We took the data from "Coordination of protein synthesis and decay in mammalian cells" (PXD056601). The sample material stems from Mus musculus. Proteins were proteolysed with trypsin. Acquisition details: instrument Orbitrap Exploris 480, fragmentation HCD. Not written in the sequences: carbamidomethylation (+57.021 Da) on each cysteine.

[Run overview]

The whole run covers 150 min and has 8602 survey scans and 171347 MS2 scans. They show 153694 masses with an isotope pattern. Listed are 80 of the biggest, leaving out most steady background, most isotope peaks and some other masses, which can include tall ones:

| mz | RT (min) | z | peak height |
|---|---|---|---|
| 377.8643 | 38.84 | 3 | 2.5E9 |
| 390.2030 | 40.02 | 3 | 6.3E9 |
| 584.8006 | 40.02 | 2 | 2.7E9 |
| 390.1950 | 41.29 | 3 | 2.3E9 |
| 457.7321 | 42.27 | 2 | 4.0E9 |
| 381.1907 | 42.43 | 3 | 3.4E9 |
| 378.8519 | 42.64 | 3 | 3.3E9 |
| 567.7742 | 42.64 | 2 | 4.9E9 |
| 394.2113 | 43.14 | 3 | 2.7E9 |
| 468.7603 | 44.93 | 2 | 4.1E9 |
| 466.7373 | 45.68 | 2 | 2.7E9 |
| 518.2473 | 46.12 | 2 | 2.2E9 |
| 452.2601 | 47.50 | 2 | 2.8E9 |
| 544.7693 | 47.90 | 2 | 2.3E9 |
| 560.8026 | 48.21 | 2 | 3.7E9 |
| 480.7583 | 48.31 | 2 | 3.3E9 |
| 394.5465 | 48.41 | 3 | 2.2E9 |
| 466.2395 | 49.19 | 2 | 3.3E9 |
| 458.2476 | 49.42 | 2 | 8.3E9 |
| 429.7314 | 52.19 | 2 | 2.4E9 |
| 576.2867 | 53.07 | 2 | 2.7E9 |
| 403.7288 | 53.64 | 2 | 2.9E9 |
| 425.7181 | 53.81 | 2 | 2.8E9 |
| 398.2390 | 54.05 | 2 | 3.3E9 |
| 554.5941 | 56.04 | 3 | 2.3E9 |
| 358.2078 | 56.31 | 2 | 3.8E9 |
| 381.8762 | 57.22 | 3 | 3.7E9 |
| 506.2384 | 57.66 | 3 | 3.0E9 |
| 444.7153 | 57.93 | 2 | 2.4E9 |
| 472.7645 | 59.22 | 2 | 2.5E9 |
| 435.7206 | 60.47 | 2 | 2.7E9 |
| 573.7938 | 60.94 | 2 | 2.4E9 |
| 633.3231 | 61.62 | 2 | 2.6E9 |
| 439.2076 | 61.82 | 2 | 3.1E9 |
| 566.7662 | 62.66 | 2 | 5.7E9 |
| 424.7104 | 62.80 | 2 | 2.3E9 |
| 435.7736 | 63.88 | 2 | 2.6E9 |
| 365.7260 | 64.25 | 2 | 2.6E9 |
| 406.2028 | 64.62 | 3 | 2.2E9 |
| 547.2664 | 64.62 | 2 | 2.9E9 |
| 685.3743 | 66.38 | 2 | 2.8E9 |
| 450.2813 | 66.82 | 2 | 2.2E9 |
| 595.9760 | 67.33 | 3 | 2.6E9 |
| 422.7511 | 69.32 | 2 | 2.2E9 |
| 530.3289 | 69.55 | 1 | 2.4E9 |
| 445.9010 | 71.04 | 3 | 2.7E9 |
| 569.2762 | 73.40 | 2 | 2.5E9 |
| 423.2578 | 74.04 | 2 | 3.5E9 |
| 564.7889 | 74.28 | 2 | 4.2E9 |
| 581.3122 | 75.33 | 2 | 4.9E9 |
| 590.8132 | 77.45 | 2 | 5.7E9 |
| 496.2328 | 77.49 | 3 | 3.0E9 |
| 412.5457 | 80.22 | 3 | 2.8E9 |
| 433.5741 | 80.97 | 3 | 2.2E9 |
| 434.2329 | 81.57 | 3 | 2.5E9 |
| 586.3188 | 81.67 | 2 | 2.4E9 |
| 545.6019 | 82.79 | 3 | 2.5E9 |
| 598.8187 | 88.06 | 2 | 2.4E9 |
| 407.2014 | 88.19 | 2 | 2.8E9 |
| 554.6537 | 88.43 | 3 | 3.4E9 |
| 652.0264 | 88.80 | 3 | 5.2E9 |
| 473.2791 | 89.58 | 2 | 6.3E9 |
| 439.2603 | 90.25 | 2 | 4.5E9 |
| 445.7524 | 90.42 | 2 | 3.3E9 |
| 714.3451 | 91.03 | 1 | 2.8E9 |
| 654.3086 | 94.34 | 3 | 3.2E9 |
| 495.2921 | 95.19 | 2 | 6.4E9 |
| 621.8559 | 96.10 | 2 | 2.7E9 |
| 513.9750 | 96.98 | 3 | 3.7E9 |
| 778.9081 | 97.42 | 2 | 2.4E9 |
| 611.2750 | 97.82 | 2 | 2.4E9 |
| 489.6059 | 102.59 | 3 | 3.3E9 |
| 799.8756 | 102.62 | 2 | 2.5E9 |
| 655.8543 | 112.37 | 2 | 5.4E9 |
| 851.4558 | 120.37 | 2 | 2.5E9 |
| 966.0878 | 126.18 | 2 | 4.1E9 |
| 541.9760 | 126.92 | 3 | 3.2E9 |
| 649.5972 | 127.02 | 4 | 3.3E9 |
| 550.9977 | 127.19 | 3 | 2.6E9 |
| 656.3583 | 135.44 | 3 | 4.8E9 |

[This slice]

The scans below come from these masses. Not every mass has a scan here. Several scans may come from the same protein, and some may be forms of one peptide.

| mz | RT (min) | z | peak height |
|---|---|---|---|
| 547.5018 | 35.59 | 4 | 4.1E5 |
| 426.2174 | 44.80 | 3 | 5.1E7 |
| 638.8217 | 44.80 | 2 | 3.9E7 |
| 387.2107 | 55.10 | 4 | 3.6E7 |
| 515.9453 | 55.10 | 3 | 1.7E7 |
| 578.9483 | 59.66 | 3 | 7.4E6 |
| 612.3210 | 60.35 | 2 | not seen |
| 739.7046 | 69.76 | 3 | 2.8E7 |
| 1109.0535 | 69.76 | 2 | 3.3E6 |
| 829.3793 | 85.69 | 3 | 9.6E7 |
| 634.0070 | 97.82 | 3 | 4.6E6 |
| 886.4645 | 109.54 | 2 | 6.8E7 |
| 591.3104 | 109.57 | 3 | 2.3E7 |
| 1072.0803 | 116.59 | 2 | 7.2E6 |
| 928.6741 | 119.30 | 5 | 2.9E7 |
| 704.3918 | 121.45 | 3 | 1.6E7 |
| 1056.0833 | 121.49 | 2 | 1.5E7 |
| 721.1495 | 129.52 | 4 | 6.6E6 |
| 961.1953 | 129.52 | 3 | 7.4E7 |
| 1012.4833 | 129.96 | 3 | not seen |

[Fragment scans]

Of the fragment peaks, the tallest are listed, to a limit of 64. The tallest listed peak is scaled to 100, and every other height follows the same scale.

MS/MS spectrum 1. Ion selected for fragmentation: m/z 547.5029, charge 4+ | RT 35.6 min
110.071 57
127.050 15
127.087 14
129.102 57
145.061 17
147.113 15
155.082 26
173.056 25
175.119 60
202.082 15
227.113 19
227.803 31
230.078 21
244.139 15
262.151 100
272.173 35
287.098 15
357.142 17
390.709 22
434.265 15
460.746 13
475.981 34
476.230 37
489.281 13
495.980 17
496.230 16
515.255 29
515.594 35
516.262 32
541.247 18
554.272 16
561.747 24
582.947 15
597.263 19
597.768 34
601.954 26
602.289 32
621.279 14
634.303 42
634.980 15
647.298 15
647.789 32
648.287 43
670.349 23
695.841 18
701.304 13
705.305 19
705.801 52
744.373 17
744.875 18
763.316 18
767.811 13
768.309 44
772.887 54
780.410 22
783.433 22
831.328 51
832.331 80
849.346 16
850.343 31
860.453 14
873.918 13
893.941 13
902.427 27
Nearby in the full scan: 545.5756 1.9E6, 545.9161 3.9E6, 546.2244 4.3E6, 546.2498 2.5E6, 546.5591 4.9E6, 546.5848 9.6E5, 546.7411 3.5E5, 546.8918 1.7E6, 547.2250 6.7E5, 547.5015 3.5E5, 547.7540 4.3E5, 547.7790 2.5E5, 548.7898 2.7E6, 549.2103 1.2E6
Candidates, best first:
* DGNPGSDGPPGRDGQPGHKGER, probability 90%
Source protein: Collagen alpha-2(I) chain (Col1a2, Q01149)
Fragment ions: 110.071 is H immonium, 145.061 is a2, 173.056 is b2, 175.119 is y1, 287.098 is b3, 357.142 is internal PGSD, 390.709 is y7^2, 475.981 is y19^4, 476.230 is y19^4 M+1, 489.281 is y4, 515.594 is y15^3, 582.947 is y17^3, 601.954 is y18^3, 602.289 is y18^3 M+1, 634.303 is y19^3, 695.841 is y13^2, 744.373 is y14^2, 744.875 is y14^2 M+1, 772.887 is y15^2, 780.410 is y7, 873.918 is y17^2, 902.427 is y18^2

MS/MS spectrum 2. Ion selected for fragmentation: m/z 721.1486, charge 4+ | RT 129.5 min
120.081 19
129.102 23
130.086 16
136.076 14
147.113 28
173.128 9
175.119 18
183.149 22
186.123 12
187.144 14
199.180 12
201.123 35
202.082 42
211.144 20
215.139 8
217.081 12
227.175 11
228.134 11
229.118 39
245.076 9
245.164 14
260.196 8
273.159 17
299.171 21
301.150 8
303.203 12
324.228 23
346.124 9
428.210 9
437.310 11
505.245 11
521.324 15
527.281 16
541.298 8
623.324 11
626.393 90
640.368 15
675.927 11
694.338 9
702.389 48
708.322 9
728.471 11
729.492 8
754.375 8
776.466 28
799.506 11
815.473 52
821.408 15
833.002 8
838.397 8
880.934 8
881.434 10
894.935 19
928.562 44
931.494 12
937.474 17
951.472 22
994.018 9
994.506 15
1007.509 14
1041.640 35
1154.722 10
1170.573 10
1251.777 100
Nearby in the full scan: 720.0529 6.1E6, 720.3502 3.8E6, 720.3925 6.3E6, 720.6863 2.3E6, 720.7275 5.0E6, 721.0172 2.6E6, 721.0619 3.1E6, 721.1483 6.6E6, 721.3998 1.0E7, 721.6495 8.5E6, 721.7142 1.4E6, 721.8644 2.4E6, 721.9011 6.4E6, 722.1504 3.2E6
Candidates, best first:
* VELNALMTDETISNVPILILGNKIDR, probability 99%
Source protein: Small COPII coat GTPase SAR1A (Sar1a, P36536)
Fragment ions: 175.119 is y1, 183.149 is internal PI-CO, 187.144 is internal TI-CO, 199.180 is internal IL-CO, 201.123 is a2, 202.082 is internal SN, 211.144 is internal PI, 215.139 is internal TI, 217.081 is internal TD, 227.175 is internal IL, 228.134 is internal LN, 229.118 is b2, 245.076 is internal DE, 299.171 is internal LNA, 301.150 is internal SNV, 324.228 is internal PIL, 346.124 is internal TDE, 437.310 is internal PILI, 521.324 is y9^2, 527.281 is b5, 626.393 is y11^2, 640.368 is b6, 675.927 is y12^2, 702.389 is y6, 754.375 is b7-NH3, 776.466 is y14^2, 815.473 is y7, 833.002 is y15^2, 928.562 is y8, 1041.640 is y9, 1154.722 is y10, 1251.777 is y11

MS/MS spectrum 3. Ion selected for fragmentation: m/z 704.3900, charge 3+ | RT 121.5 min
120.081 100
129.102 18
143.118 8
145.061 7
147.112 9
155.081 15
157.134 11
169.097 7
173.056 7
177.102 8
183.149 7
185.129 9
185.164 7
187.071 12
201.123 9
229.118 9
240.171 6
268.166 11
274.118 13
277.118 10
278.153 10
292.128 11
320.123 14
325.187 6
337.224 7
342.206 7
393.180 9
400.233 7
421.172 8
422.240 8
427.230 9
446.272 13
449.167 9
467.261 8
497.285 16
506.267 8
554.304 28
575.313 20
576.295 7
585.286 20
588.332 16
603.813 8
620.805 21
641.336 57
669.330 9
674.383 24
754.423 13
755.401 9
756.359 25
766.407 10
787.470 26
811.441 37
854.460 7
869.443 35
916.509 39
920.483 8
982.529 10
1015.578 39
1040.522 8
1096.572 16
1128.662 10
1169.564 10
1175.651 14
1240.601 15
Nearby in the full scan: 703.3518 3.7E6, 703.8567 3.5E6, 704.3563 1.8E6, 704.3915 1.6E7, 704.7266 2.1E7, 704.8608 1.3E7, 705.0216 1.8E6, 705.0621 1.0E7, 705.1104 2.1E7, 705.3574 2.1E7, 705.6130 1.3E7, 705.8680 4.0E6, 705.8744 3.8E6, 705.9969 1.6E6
Candidates, best first:
* GLPGIAGALGEPGPLGISGPPGAR, probability 90%
Source protein: Collagen alpha-2(I) chain (Col1a2, Q01149)
Fragment ions: 143.118 is a2, 240.171 is a3, 268.166 is b3, 325.187 is b4, 400.233 is y4, 422.240 is internal PGPLG, 467.261 is internal PGIAGA, 497.285 is y5, 554.304 is y6, 588.332 is y13^2, 641.336 is y7, 754.423 is y8, 811.441 is y9, 1175.651 is y13

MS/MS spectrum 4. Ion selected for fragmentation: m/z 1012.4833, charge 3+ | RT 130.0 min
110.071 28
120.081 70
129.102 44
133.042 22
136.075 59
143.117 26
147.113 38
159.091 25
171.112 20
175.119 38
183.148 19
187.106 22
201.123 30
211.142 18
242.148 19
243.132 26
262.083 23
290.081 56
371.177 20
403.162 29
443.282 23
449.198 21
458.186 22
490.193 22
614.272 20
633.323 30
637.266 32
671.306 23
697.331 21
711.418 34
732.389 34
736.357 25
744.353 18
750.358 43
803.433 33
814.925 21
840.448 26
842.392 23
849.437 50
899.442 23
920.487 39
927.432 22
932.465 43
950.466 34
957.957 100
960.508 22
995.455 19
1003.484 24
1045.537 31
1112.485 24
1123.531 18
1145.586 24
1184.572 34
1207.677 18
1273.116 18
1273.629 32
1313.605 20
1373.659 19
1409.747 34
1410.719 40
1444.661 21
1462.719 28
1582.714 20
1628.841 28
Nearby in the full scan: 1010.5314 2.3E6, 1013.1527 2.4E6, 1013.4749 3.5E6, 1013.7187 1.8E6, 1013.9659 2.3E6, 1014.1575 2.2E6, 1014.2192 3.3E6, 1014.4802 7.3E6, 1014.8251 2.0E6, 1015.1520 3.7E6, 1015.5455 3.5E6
Candidates, best first:
* CELSPISASHPVQALMESFTVLSGCASR picked at isotope +1, probability 80%
* CELSPISASHPVQ[Deamidated]ALMESFTVLSGCASR, probability 10%
Either deamidation, or the instrument picked a heavier isotope.
Source protein: Transforming growth factor beta receptor type 3 (Tgfbr3, O88393)
Fragment ions for the leading candidate: 110.071 is H immonium, 120.081 is F immonium, 133.042 is a1, 175.119 is y1, 262.083 is a2, 290.081 is b2, 403.162 is b3, 490.193 is b4, 637.266 is y6, 750.358 is y7, 849.437 is y8, 927.432 is b9-H2O, 932.465 is y9-H2O, 950.466 is y9, 1184.572 is y11, 1273.116 is y24^2, 1273.629 is y24^2 M+1, 1313.605 is y12, 1444.661 is y13

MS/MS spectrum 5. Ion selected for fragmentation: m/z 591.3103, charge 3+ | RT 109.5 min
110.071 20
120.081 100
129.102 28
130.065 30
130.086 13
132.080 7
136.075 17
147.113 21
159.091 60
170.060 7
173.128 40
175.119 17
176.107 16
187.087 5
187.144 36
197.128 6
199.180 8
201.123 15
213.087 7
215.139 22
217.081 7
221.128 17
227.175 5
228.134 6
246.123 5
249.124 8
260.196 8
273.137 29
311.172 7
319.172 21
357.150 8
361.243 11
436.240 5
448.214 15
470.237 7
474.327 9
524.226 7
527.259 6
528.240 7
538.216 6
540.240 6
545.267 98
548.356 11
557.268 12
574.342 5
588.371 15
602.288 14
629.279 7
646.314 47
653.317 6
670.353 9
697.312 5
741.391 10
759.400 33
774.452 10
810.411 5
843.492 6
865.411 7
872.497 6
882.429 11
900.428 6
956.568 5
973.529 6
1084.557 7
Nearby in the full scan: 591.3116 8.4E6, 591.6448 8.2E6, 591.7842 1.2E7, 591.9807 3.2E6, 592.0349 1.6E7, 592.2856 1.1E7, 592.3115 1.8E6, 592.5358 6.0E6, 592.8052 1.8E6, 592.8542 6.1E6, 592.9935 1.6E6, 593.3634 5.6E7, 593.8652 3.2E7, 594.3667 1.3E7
Candidates, best first:
* SLNNQIETLLTPEGSR, probability 99%
Source protein: Collagen alpha-2(I) chain (Col1a2, Q01149)
Fragment ions: 173.128 is a2, 175.119 is y1, 187.144 is internal TL-CO, 197.128 is internal TL-H2O, 199.180 is internal LL-CO, 201.123 is b2, 215.139 is internal TL, 227.175 is internal LL, 228.134 is internal LN, 273.137 is y5^2, 319.172 is y3, 357.150 is internal NNQ, 448.214 is y4, 470.237 is internal LNNQ, 527.259 is y5-H2O, 528.240 is y5-NH3, 540.240 is b5-NH3, 545.267 is y5, 557.268 is b5, 646.314 is y6, 670.353 is b6, 741.391 is y7-H2O, 759.400 is y7, 882.429 is b8-H2O, 973.529 is y9, 1084.557 is y10-H2O
Probable co-eluting peptide: FTDDDKTDHLSWEWNLTIK/4 at m/z 591.78, with 147.113 is y1, 249.124 is b2, 260.196 is y2, 361.243 is y3, 474.327 is y4, 588.371 is y5, 774.452 is y6

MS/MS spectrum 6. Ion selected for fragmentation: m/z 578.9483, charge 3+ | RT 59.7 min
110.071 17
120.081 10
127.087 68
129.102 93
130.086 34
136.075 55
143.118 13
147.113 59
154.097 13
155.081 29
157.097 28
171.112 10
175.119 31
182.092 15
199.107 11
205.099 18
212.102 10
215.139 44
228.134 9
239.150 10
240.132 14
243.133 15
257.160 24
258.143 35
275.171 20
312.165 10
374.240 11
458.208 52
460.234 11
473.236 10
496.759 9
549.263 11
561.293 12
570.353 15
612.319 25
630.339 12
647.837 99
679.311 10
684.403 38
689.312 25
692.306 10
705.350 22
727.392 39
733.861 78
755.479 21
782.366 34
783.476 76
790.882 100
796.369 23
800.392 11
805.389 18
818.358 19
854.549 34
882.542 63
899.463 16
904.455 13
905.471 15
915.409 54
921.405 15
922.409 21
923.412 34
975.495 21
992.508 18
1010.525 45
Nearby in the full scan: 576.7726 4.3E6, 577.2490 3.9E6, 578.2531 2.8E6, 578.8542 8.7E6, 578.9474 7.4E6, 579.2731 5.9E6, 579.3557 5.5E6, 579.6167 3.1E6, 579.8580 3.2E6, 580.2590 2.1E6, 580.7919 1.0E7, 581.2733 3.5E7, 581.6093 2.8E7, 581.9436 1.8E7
Candidates, best first:
* GPNGDAGRPGEPGLMGPR, probability 99%
Source protein: Collagen alpha-2(I) chain (Col1a2, Q01149)
Fragment ions: 127.087 is a2, 155.081 is b2, 175.119 is y1, 312.165 is y3-NH3, 460.234 is y4, 612.319 is y12^2, 630.339 is y6, 647.837 is y13^2, 705.350 is y14^2, 727.392 is y7, 733.861 is y15^2, 782.366 is y16-NH3^2, 790.882 is y16^2
Probable co-eluting peptide: IRELTAVVQK/2 at m/z 578.85, with 147.113 is y1, 275.171 is y2, 374.240 is y3, 684.403 is b6, 783.476 is b7, 882.542 is b8

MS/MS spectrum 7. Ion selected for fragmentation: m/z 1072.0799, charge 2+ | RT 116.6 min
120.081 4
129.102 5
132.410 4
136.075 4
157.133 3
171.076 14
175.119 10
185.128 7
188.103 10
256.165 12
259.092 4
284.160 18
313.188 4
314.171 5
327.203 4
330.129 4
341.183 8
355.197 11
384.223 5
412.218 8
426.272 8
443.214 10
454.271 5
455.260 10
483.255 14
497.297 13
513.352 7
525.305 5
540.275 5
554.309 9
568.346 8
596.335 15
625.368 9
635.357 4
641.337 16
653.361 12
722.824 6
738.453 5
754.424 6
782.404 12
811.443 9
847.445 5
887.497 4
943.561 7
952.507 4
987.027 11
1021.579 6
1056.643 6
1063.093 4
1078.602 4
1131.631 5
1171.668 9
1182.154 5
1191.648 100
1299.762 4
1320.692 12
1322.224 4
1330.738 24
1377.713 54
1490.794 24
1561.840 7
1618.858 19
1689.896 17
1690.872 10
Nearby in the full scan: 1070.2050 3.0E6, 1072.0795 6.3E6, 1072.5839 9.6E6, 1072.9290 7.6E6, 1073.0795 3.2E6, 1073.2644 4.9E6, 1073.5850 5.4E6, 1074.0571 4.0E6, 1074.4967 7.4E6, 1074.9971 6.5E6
Against scan 3, this peptide measures about 32.00 Da heavier. Shared peaks include scan 3's y6, y7, y8 and y9.
Candidates, best first:
* GLP[Oxidation]GIAGALGEP[Oxidation]GPLGISGPPGAR, probability 90%
Source protein: Collagen alpha-2(I) chain (Col1a2, Q01149)
Fragment ions: 157.133 is internal IA-CO, 171.076 is internal P[Oxidation]G, 175.119 is y1, 185.128 is internal IA, 256.165 is a3, 284.160 is b3, 313.188 is a4, 341.183 is b4, 355.197 is internal P[Oxidation]GIA, 412.218 is internal P[Oxidation]GIAG, 426.272 is a5, 454.271 is b5, 483.255 is internal P[Oxidation]GIAGA, 525.305 is b6, 554.309 is y6, 625.368 is a8, 635.357 is b8-H2O, 641.337 is y7, 653.361 is b8, 754.424 is y8, 811.443 is y9, 952.507 is b11, 987.027 is y22^2, 1021.579 is y11, 1078.602 is y12, 1191.648 is y13, 1320.692 is y14, 1377.713 is y15, 1490.794 is y16, 1561.840 is y17, 1618.858 is y18, 1689.896 is y19

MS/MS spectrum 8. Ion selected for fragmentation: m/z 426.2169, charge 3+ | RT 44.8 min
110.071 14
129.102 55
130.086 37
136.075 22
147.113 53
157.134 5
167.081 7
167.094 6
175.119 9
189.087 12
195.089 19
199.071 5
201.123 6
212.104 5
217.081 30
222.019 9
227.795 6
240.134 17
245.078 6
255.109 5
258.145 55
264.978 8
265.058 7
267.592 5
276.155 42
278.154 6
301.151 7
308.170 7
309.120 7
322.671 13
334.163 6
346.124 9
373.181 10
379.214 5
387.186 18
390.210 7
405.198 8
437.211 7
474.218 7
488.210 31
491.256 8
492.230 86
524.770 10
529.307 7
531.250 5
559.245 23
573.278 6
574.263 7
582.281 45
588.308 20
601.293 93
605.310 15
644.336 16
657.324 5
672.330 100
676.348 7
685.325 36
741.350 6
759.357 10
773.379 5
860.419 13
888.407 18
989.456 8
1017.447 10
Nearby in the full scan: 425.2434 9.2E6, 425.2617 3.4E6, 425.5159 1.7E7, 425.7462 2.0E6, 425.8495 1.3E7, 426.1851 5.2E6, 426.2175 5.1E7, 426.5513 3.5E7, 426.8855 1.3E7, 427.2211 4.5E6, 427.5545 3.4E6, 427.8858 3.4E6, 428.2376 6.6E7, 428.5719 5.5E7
Candidates, best first:
* IDRTDAISEEK, probability 99%
Source protein: Small COPII coat GTPase SAR1A (Sar1a, P36536)
Fragment ions: 129.102 is y1-H2O, 130.086 is y1-NH3, 147.113 is y1, 189.087 is internal TD-CO, 199.071 is internal TD-H2O, 201.123 is a2, 217.081 is internal TD, 258.145 is y2-H2O, 276.155 is y2, 301.151 is b5^2, 346.124 is internal SEE, 373.181 is internal DRT, 387.186 is y3-H2O, 405.198 is y3, 474.218 is y4-H2O, 488.210 is internal DRTD, 492.230 is y4, 524.770 is y9^2, 573.278 is y10-H2O^2, 582.281 is y10^2, 601.293 is b5, 605.310 is y5, 644.336 is a6, 672.330 is b6, 676.348 is y6

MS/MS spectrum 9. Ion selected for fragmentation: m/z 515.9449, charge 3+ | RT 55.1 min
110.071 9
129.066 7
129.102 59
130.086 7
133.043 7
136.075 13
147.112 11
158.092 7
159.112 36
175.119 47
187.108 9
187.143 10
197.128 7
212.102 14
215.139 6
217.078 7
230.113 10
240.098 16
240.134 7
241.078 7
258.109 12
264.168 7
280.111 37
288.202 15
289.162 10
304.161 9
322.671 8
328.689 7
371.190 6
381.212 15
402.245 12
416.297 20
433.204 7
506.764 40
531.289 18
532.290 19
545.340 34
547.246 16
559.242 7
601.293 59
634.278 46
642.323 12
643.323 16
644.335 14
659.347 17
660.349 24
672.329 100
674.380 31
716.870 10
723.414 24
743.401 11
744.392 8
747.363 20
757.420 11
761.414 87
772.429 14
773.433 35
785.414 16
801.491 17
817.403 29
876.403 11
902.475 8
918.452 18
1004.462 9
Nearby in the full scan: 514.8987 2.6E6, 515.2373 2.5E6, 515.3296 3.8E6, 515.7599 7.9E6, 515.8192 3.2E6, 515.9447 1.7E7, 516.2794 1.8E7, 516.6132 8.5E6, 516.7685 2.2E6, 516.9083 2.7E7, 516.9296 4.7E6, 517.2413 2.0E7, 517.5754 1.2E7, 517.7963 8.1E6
Against scan 8, the neutral mass is about 269.18 Da heavier. Shared peaks include scan 8's b5 and b6. Moved by the same mass, divided by the ion's charge: scan 8's y1 to 416.297 (y3 here), y2 to 545.340 (y4 here), y3 to 674.380 (y5 here), y4 to 761.414 (y6 here), y10^2 to 716.870 (y12^2 here).
Candidates, best first:
* IDRTDAISEEKLR, probability 99%
Source protein: Small COPII coat GTPase SAR1A (Sar1a, P36536)
Fragment ions: 158.092 is y1-NH3, 175.119 is y1, 264.168 is y4-H2O^2, 288.202 is y2, 328.689 is y5-H2O^2, 381.212 is y6^2, 416.297 is y3, 545.340 is y4, 601.293 is b5, 644.335 is a6, 672.329 is b6, 674.380 is y5, 716.870 is y12^2, 743.401 is y6-H2O, 744.392 is y6-NH3, 757.420 is a7, 761.414 is y6, 785.414 is b7
Probable co-eluting peptide: SVTEQGAELSNEER/3 at m/z 516.91, with 187.108 is b2, 304.161 is y2, 433.204 is y3, 547.246 is y4, 634.278 is y5, 747.363 is y6, 876.403 is y7, 1004.462 is y9

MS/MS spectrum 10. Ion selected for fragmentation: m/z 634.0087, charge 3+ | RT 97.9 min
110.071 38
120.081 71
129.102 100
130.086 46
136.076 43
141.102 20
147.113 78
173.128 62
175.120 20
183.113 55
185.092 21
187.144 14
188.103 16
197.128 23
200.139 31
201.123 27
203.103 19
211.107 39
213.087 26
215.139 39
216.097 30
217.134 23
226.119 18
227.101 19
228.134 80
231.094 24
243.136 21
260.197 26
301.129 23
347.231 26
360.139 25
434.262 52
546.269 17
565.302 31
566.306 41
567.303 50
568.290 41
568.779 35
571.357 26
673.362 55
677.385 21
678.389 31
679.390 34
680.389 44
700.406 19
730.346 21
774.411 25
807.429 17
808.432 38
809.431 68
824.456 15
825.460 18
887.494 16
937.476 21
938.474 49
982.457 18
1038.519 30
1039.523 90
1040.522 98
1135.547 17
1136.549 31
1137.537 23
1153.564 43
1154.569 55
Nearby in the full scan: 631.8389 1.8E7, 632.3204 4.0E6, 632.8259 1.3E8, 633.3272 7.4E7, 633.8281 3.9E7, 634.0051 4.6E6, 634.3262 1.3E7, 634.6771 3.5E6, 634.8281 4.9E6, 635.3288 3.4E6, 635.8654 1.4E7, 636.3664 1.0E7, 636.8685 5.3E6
Compared with scan 5, the neutral mass is about 128.10 Da heavier. The peaks in common include that scan's b2. Shifted by that mass: that scan's y5 to 673.362 (y6 here), y6 to 774.411 (y7 here), y7 to 887.494 (y8 here).
Candidates, best first:
* SLNNQIETLLTPEGSRK, probability 90%
Source protein: Collagen alpha-2(I) chain (Col1a2, Q01149)
Fragment ions: 129.102 is y1-H2O, 130.086 is y1-NH3, 147.113 is y1, 173.128 is a2, 183.113 is b2-H2O, 201.123 is b2, 567.303 is y15^3, 673.362 is y6, 774.411 is y7, 887.494 is y8

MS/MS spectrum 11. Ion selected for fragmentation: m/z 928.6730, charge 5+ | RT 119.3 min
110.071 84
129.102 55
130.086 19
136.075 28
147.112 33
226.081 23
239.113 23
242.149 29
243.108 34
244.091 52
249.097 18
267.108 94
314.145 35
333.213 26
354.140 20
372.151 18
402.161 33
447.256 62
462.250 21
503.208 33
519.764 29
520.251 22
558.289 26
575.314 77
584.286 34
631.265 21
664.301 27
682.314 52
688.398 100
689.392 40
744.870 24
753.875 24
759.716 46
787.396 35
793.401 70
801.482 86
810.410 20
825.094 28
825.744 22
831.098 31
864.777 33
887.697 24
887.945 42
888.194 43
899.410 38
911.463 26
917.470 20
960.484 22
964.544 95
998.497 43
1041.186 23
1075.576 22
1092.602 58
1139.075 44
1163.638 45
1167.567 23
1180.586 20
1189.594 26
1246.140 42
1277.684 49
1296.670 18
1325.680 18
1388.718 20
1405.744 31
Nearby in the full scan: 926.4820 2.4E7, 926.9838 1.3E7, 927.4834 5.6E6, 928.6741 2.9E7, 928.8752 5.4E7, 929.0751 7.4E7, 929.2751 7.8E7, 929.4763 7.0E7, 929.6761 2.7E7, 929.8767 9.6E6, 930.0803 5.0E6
Candidates, best first: no reliable match

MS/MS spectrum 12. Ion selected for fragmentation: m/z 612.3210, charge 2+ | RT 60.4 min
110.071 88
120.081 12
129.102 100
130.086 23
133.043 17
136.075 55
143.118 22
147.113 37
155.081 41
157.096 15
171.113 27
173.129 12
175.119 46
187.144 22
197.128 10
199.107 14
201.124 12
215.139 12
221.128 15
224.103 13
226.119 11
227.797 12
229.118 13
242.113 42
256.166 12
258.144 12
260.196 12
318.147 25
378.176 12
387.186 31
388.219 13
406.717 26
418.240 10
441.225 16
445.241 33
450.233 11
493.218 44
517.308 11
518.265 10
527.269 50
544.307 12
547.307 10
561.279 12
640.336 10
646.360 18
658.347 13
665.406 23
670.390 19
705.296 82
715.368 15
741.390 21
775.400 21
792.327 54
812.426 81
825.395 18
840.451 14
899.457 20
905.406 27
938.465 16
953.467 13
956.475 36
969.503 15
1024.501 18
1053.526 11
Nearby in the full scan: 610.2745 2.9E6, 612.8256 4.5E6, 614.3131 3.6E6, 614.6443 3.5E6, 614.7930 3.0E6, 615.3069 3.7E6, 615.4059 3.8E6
Candidates, best first:
* GLPGSPGNVGPSGK, probability 99%
Source protein: Collagen alpha-2(I) chain (Col1a2, Q01149)
Fragment ions: 129.102 is y1-H2O, 130.086 is y1-NH3, 143.118 is a2, 147.113 is y1, 171.113 is b2, 224.103 is internal PGS-H2O, 242.113 is internal PGS, 388.219 is y4, 406.717 is y9^2, 441.225 is y10-H2O^2, 445.241 is y5, 450.233 is y10^2, 518.265 is y12-H2O^2, 527.269 is y12^2, 544.307 is y6, 640.336 is y7-H2O, 658.347 is y7, 715.368 is y8, 812.426 is y9, 899.457 is y10, 938.465 is y11-H2O, 956.475 is y11, 1053.526 is y12
Probable co-eluting peptide: GVVEVTHDLQK/2 at m/z 612.83, with 157.096 is b2, 256.166 is b3, 741.390 is y6, 840.451 is y7, 969.503 is y8

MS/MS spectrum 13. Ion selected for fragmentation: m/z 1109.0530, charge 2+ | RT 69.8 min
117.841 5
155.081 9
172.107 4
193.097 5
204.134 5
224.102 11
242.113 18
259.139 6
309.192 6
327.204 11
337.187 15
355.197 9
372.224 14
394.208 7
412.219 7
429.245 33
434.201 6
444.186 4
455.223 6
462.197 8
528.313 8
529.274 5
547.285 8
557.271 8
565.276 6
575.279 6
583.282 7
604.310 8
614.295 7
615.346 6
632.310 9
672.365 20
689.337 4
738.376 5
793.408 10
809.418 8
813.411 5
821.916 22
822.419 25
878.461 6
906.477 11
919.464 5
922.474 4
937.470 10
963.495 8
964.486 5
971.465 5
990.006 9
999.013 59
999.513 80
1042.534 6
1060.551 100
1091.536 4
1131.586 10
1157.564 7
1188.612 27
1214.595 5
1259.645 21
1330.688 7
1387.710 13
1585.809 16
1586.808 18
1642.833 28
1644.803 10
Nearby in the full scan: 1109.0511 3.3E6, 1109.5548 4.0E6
Candidates, best first:
* GYPGSIGPTGAAGAPGPHGSVGPAGK, probability 99%
Source protein: Collagen alpha-2(I) chain (Col1a2, Q01149)
Fragment ions: 155.081 is internal PG, 193.097 is a2, 204.134 is y2, 224.102 is internal PGS-H2O, 242.113 is internal PGS, 355.197 is y4-NH3, 372.224 is y4, 412.219 is y5-NH3, 429.245 is y5, 434.201 is a5, 444.186 is b5-H2O, 455.223 is internal PTGAAG, 462.197 is b5, 528.313 is y6, 547.285 is a6, 557.271 is b6-H2O, 575.279 is b6, 604.310 is a7, 614.295 is b7-H2O, 615.346 is y7, 632.310 is b7, 672.365 is y8, 793.408 is y19^2, 809.418 is y9, 813.411 is y20-NH3^2, 821.916 is y20^2, 822.419 is y20^2 M+1, 878.461 is y21^2, 906.477 is y10, 963.495 is y11, 990.006 is y24-H2O^2, 999.013 is y24^2, 999.513 is y24^2 M+1, 1042.534 is y12-H2O, 1060.551 is y12, 1131.586 is y13, 1157.564 is b14, 1188.612 is y14, 1259.645 is y15, 1330.688 is y16, 1387.710 is y17, 1585.809 is y19, 1586.808 is y19 M+1, 1642.833 is y20

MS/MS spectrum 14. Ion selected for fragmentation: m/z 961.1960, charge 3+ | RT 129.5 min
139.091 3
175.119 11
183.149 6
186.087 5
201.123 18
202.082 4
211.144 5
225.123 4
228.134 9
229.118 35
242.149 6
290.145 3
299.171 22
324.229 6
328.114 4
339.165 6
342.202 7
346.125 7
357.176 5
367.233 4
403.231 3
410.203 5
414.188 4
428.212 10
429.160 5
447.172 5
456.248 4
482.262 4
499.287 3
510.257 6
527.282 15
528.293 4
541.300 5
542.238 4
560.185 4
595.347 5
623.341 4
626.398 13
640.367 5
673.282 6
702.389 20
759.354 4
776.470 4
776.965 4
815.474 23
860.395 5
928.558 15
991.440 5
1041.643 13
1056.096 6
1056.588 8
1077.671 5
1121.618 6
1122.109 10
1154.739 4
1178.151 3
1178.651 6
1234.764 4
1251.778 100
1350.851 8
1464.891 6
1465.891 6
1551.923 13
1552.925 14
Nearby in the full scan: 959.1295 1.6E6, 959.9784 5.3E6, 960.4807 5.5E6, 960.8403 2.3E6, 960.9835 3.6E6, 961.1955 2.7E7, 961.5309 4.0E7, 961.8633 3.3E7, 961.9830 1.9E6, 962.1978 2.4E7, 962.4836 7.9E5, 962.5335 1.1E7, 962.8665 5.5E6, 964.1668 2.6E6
Same neutral mass as scan 2, in a different charge state and at about the same time. The peaks in common include scan 2's y6, y7, y8, y9, y10, y11, y11^2 and y14^2.
Candidates, best first:
* VELNALMTDETISNVPILILGNKIDR, probability 99%
Source protein: Small COPII coat GTPase SAR1A (Sar1a, P36536)
Fragment ions: 175.119 is y1, 183.149 is internal PI-CO, 186.087 is internal NA, 201.123 is a2, 202.082 is internal SN, 211.144 is internal PI, 228.134 is internal LN, 229.118 is b2, 290.145 is y2, 299.171 is internal LNA, 324.229 is internal PIL, 328.114 is internal TDE-H2O, 339.165 is internal ELN-H2O, 342.202 is b3, 346.125 is internal TDE, 357.176 is internal ELN, 403.231 is y3, 428.212 is internal ELNA, 447.172 is internal TDET, 456.248 is b4, 499.287 is a5, 510.257 is b5-NH3, 527.282 is b5, 623.341 is b6-NH3, 626.398 is y11^2, 640.367 is b6, 702.389 is y6, 776.470 is y14^2, 776.965 is y14^2 M+1, 815.474 is y7, 928.558 is y8, 1041.643 is y9, 1056.096 is y19^2, 1121.618 is y20^2, 1154.739 is y10, 1178.151 is y21^2, 1178.651 is y21^2 M+1, 1234.764 is y11-NH3, 1251.778 is y11, 1350.851 is y12, 1464.891 is y13, 1465.891 is y13 M+1, 1551.923 is y14, 1552.925 is y14 M+1

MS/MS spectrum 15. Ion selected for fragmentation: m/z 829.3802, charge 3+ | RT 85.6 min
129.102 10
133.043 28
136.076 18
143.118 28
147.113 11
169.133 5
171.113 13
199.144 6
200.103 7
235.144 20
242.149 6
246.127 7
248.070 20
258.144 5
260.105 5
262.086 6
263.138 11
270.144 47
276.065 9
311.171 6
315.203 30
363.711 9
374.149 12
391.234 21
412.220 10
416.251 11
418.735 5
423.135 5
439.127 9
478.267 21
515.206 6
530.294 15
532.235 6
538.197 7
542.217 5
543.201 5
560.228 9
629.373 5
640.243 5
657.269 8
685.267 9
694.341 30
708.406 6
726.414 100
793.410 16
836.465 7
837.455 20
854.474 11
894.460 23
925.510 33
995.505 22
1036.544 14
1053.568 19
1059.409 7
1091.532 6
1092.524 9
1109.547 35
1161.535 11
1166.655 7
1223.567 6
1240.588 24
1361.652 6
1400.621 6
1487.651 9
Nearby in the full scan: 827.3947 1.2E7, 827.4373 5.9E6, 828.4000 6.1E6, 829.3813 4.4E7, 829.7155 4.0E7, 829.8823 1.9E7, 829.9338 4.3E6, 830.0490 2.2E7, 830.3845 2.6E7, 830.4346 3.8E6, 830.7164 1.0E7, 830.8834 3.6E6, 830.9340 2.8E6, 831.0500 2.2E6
Candidates, best first:
* VYCDFSTGETCIQAQPVNTPAK, probability 99%
Source protein: Collagen alpha-2(I) chain (Col1a2, Q01149)
Fragment ions: 129.102 is y1-H2O, 133.043 is C(cam) immonium, 136.076 is Y immonium, 147.113 is y1, 200.103 is internal QA, 235.144 is a2, 242.149 is internal IQ, 248.070 is internal CD-CO, 262.086 is internal TC, 263.138 is b2, 270.144 is internal TPA, 276.065 is internal CD, 311.171 is internal PVN, 315.203 is y3, 363.711 is y7^2, 412.220 is internal PVNT, 416.251 is y4, 418.735 is y8-H2O^2, 423.135 is internal CDF, 439.127 is internal YCD, 530.294 is y5, 538.197 is b4, 657.269 is a5, 685.267 is b5, 708.406 is y7-H2O, 726.414 is y7, 836.465 is y8-H2O, 854.474 is y8, 925.510 is y9, 1036.544 is y10-NH3, 1053.568 is y10, 1059.409 is b9, 1166.655 is y11

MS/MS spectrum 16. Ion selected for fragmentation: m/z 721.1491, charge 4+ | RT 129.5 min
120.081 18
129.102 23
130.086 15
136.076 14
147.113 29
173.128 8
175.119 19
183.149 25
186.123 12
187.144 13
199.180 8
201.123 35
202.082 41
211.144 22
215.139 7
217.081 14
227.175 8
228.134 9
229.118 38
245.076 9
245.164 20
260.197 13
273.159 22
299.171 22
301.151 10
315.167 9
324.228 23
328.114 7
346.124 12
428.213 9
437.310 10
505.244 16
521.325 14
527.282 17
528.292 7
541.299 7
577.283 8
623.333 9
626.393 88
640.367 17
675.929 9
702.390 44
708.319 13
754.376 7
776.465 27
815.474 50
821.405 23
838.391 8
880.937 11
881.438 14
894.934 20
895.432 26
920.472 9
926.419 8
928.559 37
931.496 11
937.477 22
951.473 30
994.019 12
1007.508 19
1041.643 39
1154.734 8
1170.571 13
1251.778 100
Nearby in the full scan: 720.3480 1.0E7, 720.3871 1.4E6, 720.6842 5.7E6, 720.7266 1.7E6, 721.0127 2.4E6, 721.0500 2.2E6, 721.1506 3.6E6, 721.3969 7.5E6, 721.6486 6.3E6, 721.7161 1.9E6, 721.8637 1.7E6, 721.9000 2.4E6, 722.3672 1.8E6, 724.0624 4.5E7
The same neutral mass as scan 14, in a different charge state and at about the same time. The peaks in common include scan 14's y6, y7, y8, y9, y10, y11, y11^2 and y14^2.
Candidates, best first:
* VELNALMTDETISNVPILILGNKIDR, probability 90%
Source protein: Small COPII coat GTPase SAR1A (Sar1a, P36536)
Fragment ions: 175.119 is y1, 183.149 is internal PI-CO, 187.144 is internal TI-CO, 199.180 is internal IL-CO, 201.123 is a2, 202.082 is internal SN, 211.144 is internal PI, 215.139 is internal TI, 217.081 is internal TD, 227.175 is internal IL, 228.134 is internal LN, 229.118 is b2, 245.076 is internal DE, 299.171 is internal LNA, 301.151 is internal SNV, 315.167 is internal ISN, 324.228 is internal PIL, 328.114 is internal TDE-H2O, 346.124 is internal TDE, 428.213 is internal ELNA, 437.310 is internal PILI, 521.325 is y9^2, 527.282 is b5, 626.393 is y11^2, 640.367 is b6, 675.929 is y12^2, 702.390 is y6, 754.376 is b7-NH3, 776.465 is y14^2, 815.474 is y7, 928.559 is y8, 1041.643 is y9, 1154.734 is y10, 1251.778 is y11

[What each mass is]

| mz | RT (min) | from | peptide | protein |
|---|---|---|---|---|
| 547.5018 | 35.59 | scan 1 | DGNPGSDGPPGRDGQPGHKGER | Col1a2 |
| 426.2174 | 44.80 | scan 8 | IDRTDAISEEK | Sar1a |
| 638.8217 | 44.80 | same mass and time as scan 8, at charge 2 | IDRTDAISEEK | Sar1a |
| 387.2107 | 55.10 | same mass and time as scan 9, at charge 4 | IDRTDAISEEKLR | Sar1a |
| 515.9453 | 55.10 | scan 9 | IDRTDAISEEKLR | Sar1a |
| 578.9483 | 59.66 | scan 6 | GPNGDAGRPGEPGLMGPR | Col1a2 |
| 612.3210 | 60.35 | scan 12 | GLPGSPGNVGPSGK | Col1a2 |
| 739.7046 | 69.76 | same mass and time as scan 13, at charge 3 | GYPGSIGPTGAAGAPGPHGSVGPAGK | Col1a2 |
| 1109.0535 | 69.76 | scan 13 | GYPGSIGPTGAAGAPGPHGSVGPAGK | Col1a2 |
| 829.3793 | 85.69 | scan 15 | VYCDFSTGETCIQAQPVNTPAK | Col1a2 |
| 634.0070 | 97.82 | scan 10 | SLNNQIETLLTPEGSRK | Col1a2 |
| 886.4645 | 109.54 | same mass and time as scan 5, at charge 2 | SLNNQIETLLTPEGSR | Col1a2 |
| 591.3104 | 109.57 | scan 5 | SLNNQIETLLTPEGSR | Col1a2 |
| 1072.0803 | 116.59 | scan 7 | GLP[Oxidation]GIAGALGEP[Oxidation]GPLGISGPPGAR | Col1a2 |
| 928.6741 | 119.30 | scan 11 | no label | - |
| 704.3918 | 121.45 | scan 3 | GLPGIAGALGEPGPLGISGPPGAR | Col1a2 |
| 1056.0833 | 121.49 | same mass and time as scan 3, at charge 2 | GLPGIAGALGEPGPLGISGPPGAR | Col1a2 |
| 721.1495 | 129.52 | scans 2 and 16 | VELNALMTDETISNVPILILGNKIDR | Sar1a |
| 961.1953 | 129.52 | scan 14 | VELNALMTDETISNVPILILGNKIDR | Sar1a |
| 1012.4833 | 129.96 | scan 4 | CELSPISASHPVQALMESFTVLSGCASR picked at isotope +1 (uncertain) | Tgfbr3 |

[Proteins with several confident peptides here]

- Scans 1, 3, 5, 6, 7, 10, 12, 13 and 15: 8 peptides of Collagen alpha-2(I) chain (Col1a2, Q01149). These scans cover residues 439-470, 889-912, 933-980, 1147-1163 and 1199-1220 of its 1372 residues.
- Scans 2, 8, 9, 14 and 16: 3 peptides of Small COPII coat GTPase SAR1A (Sar1a, P36536). These scans cover residues 113-148 of its 198 residues.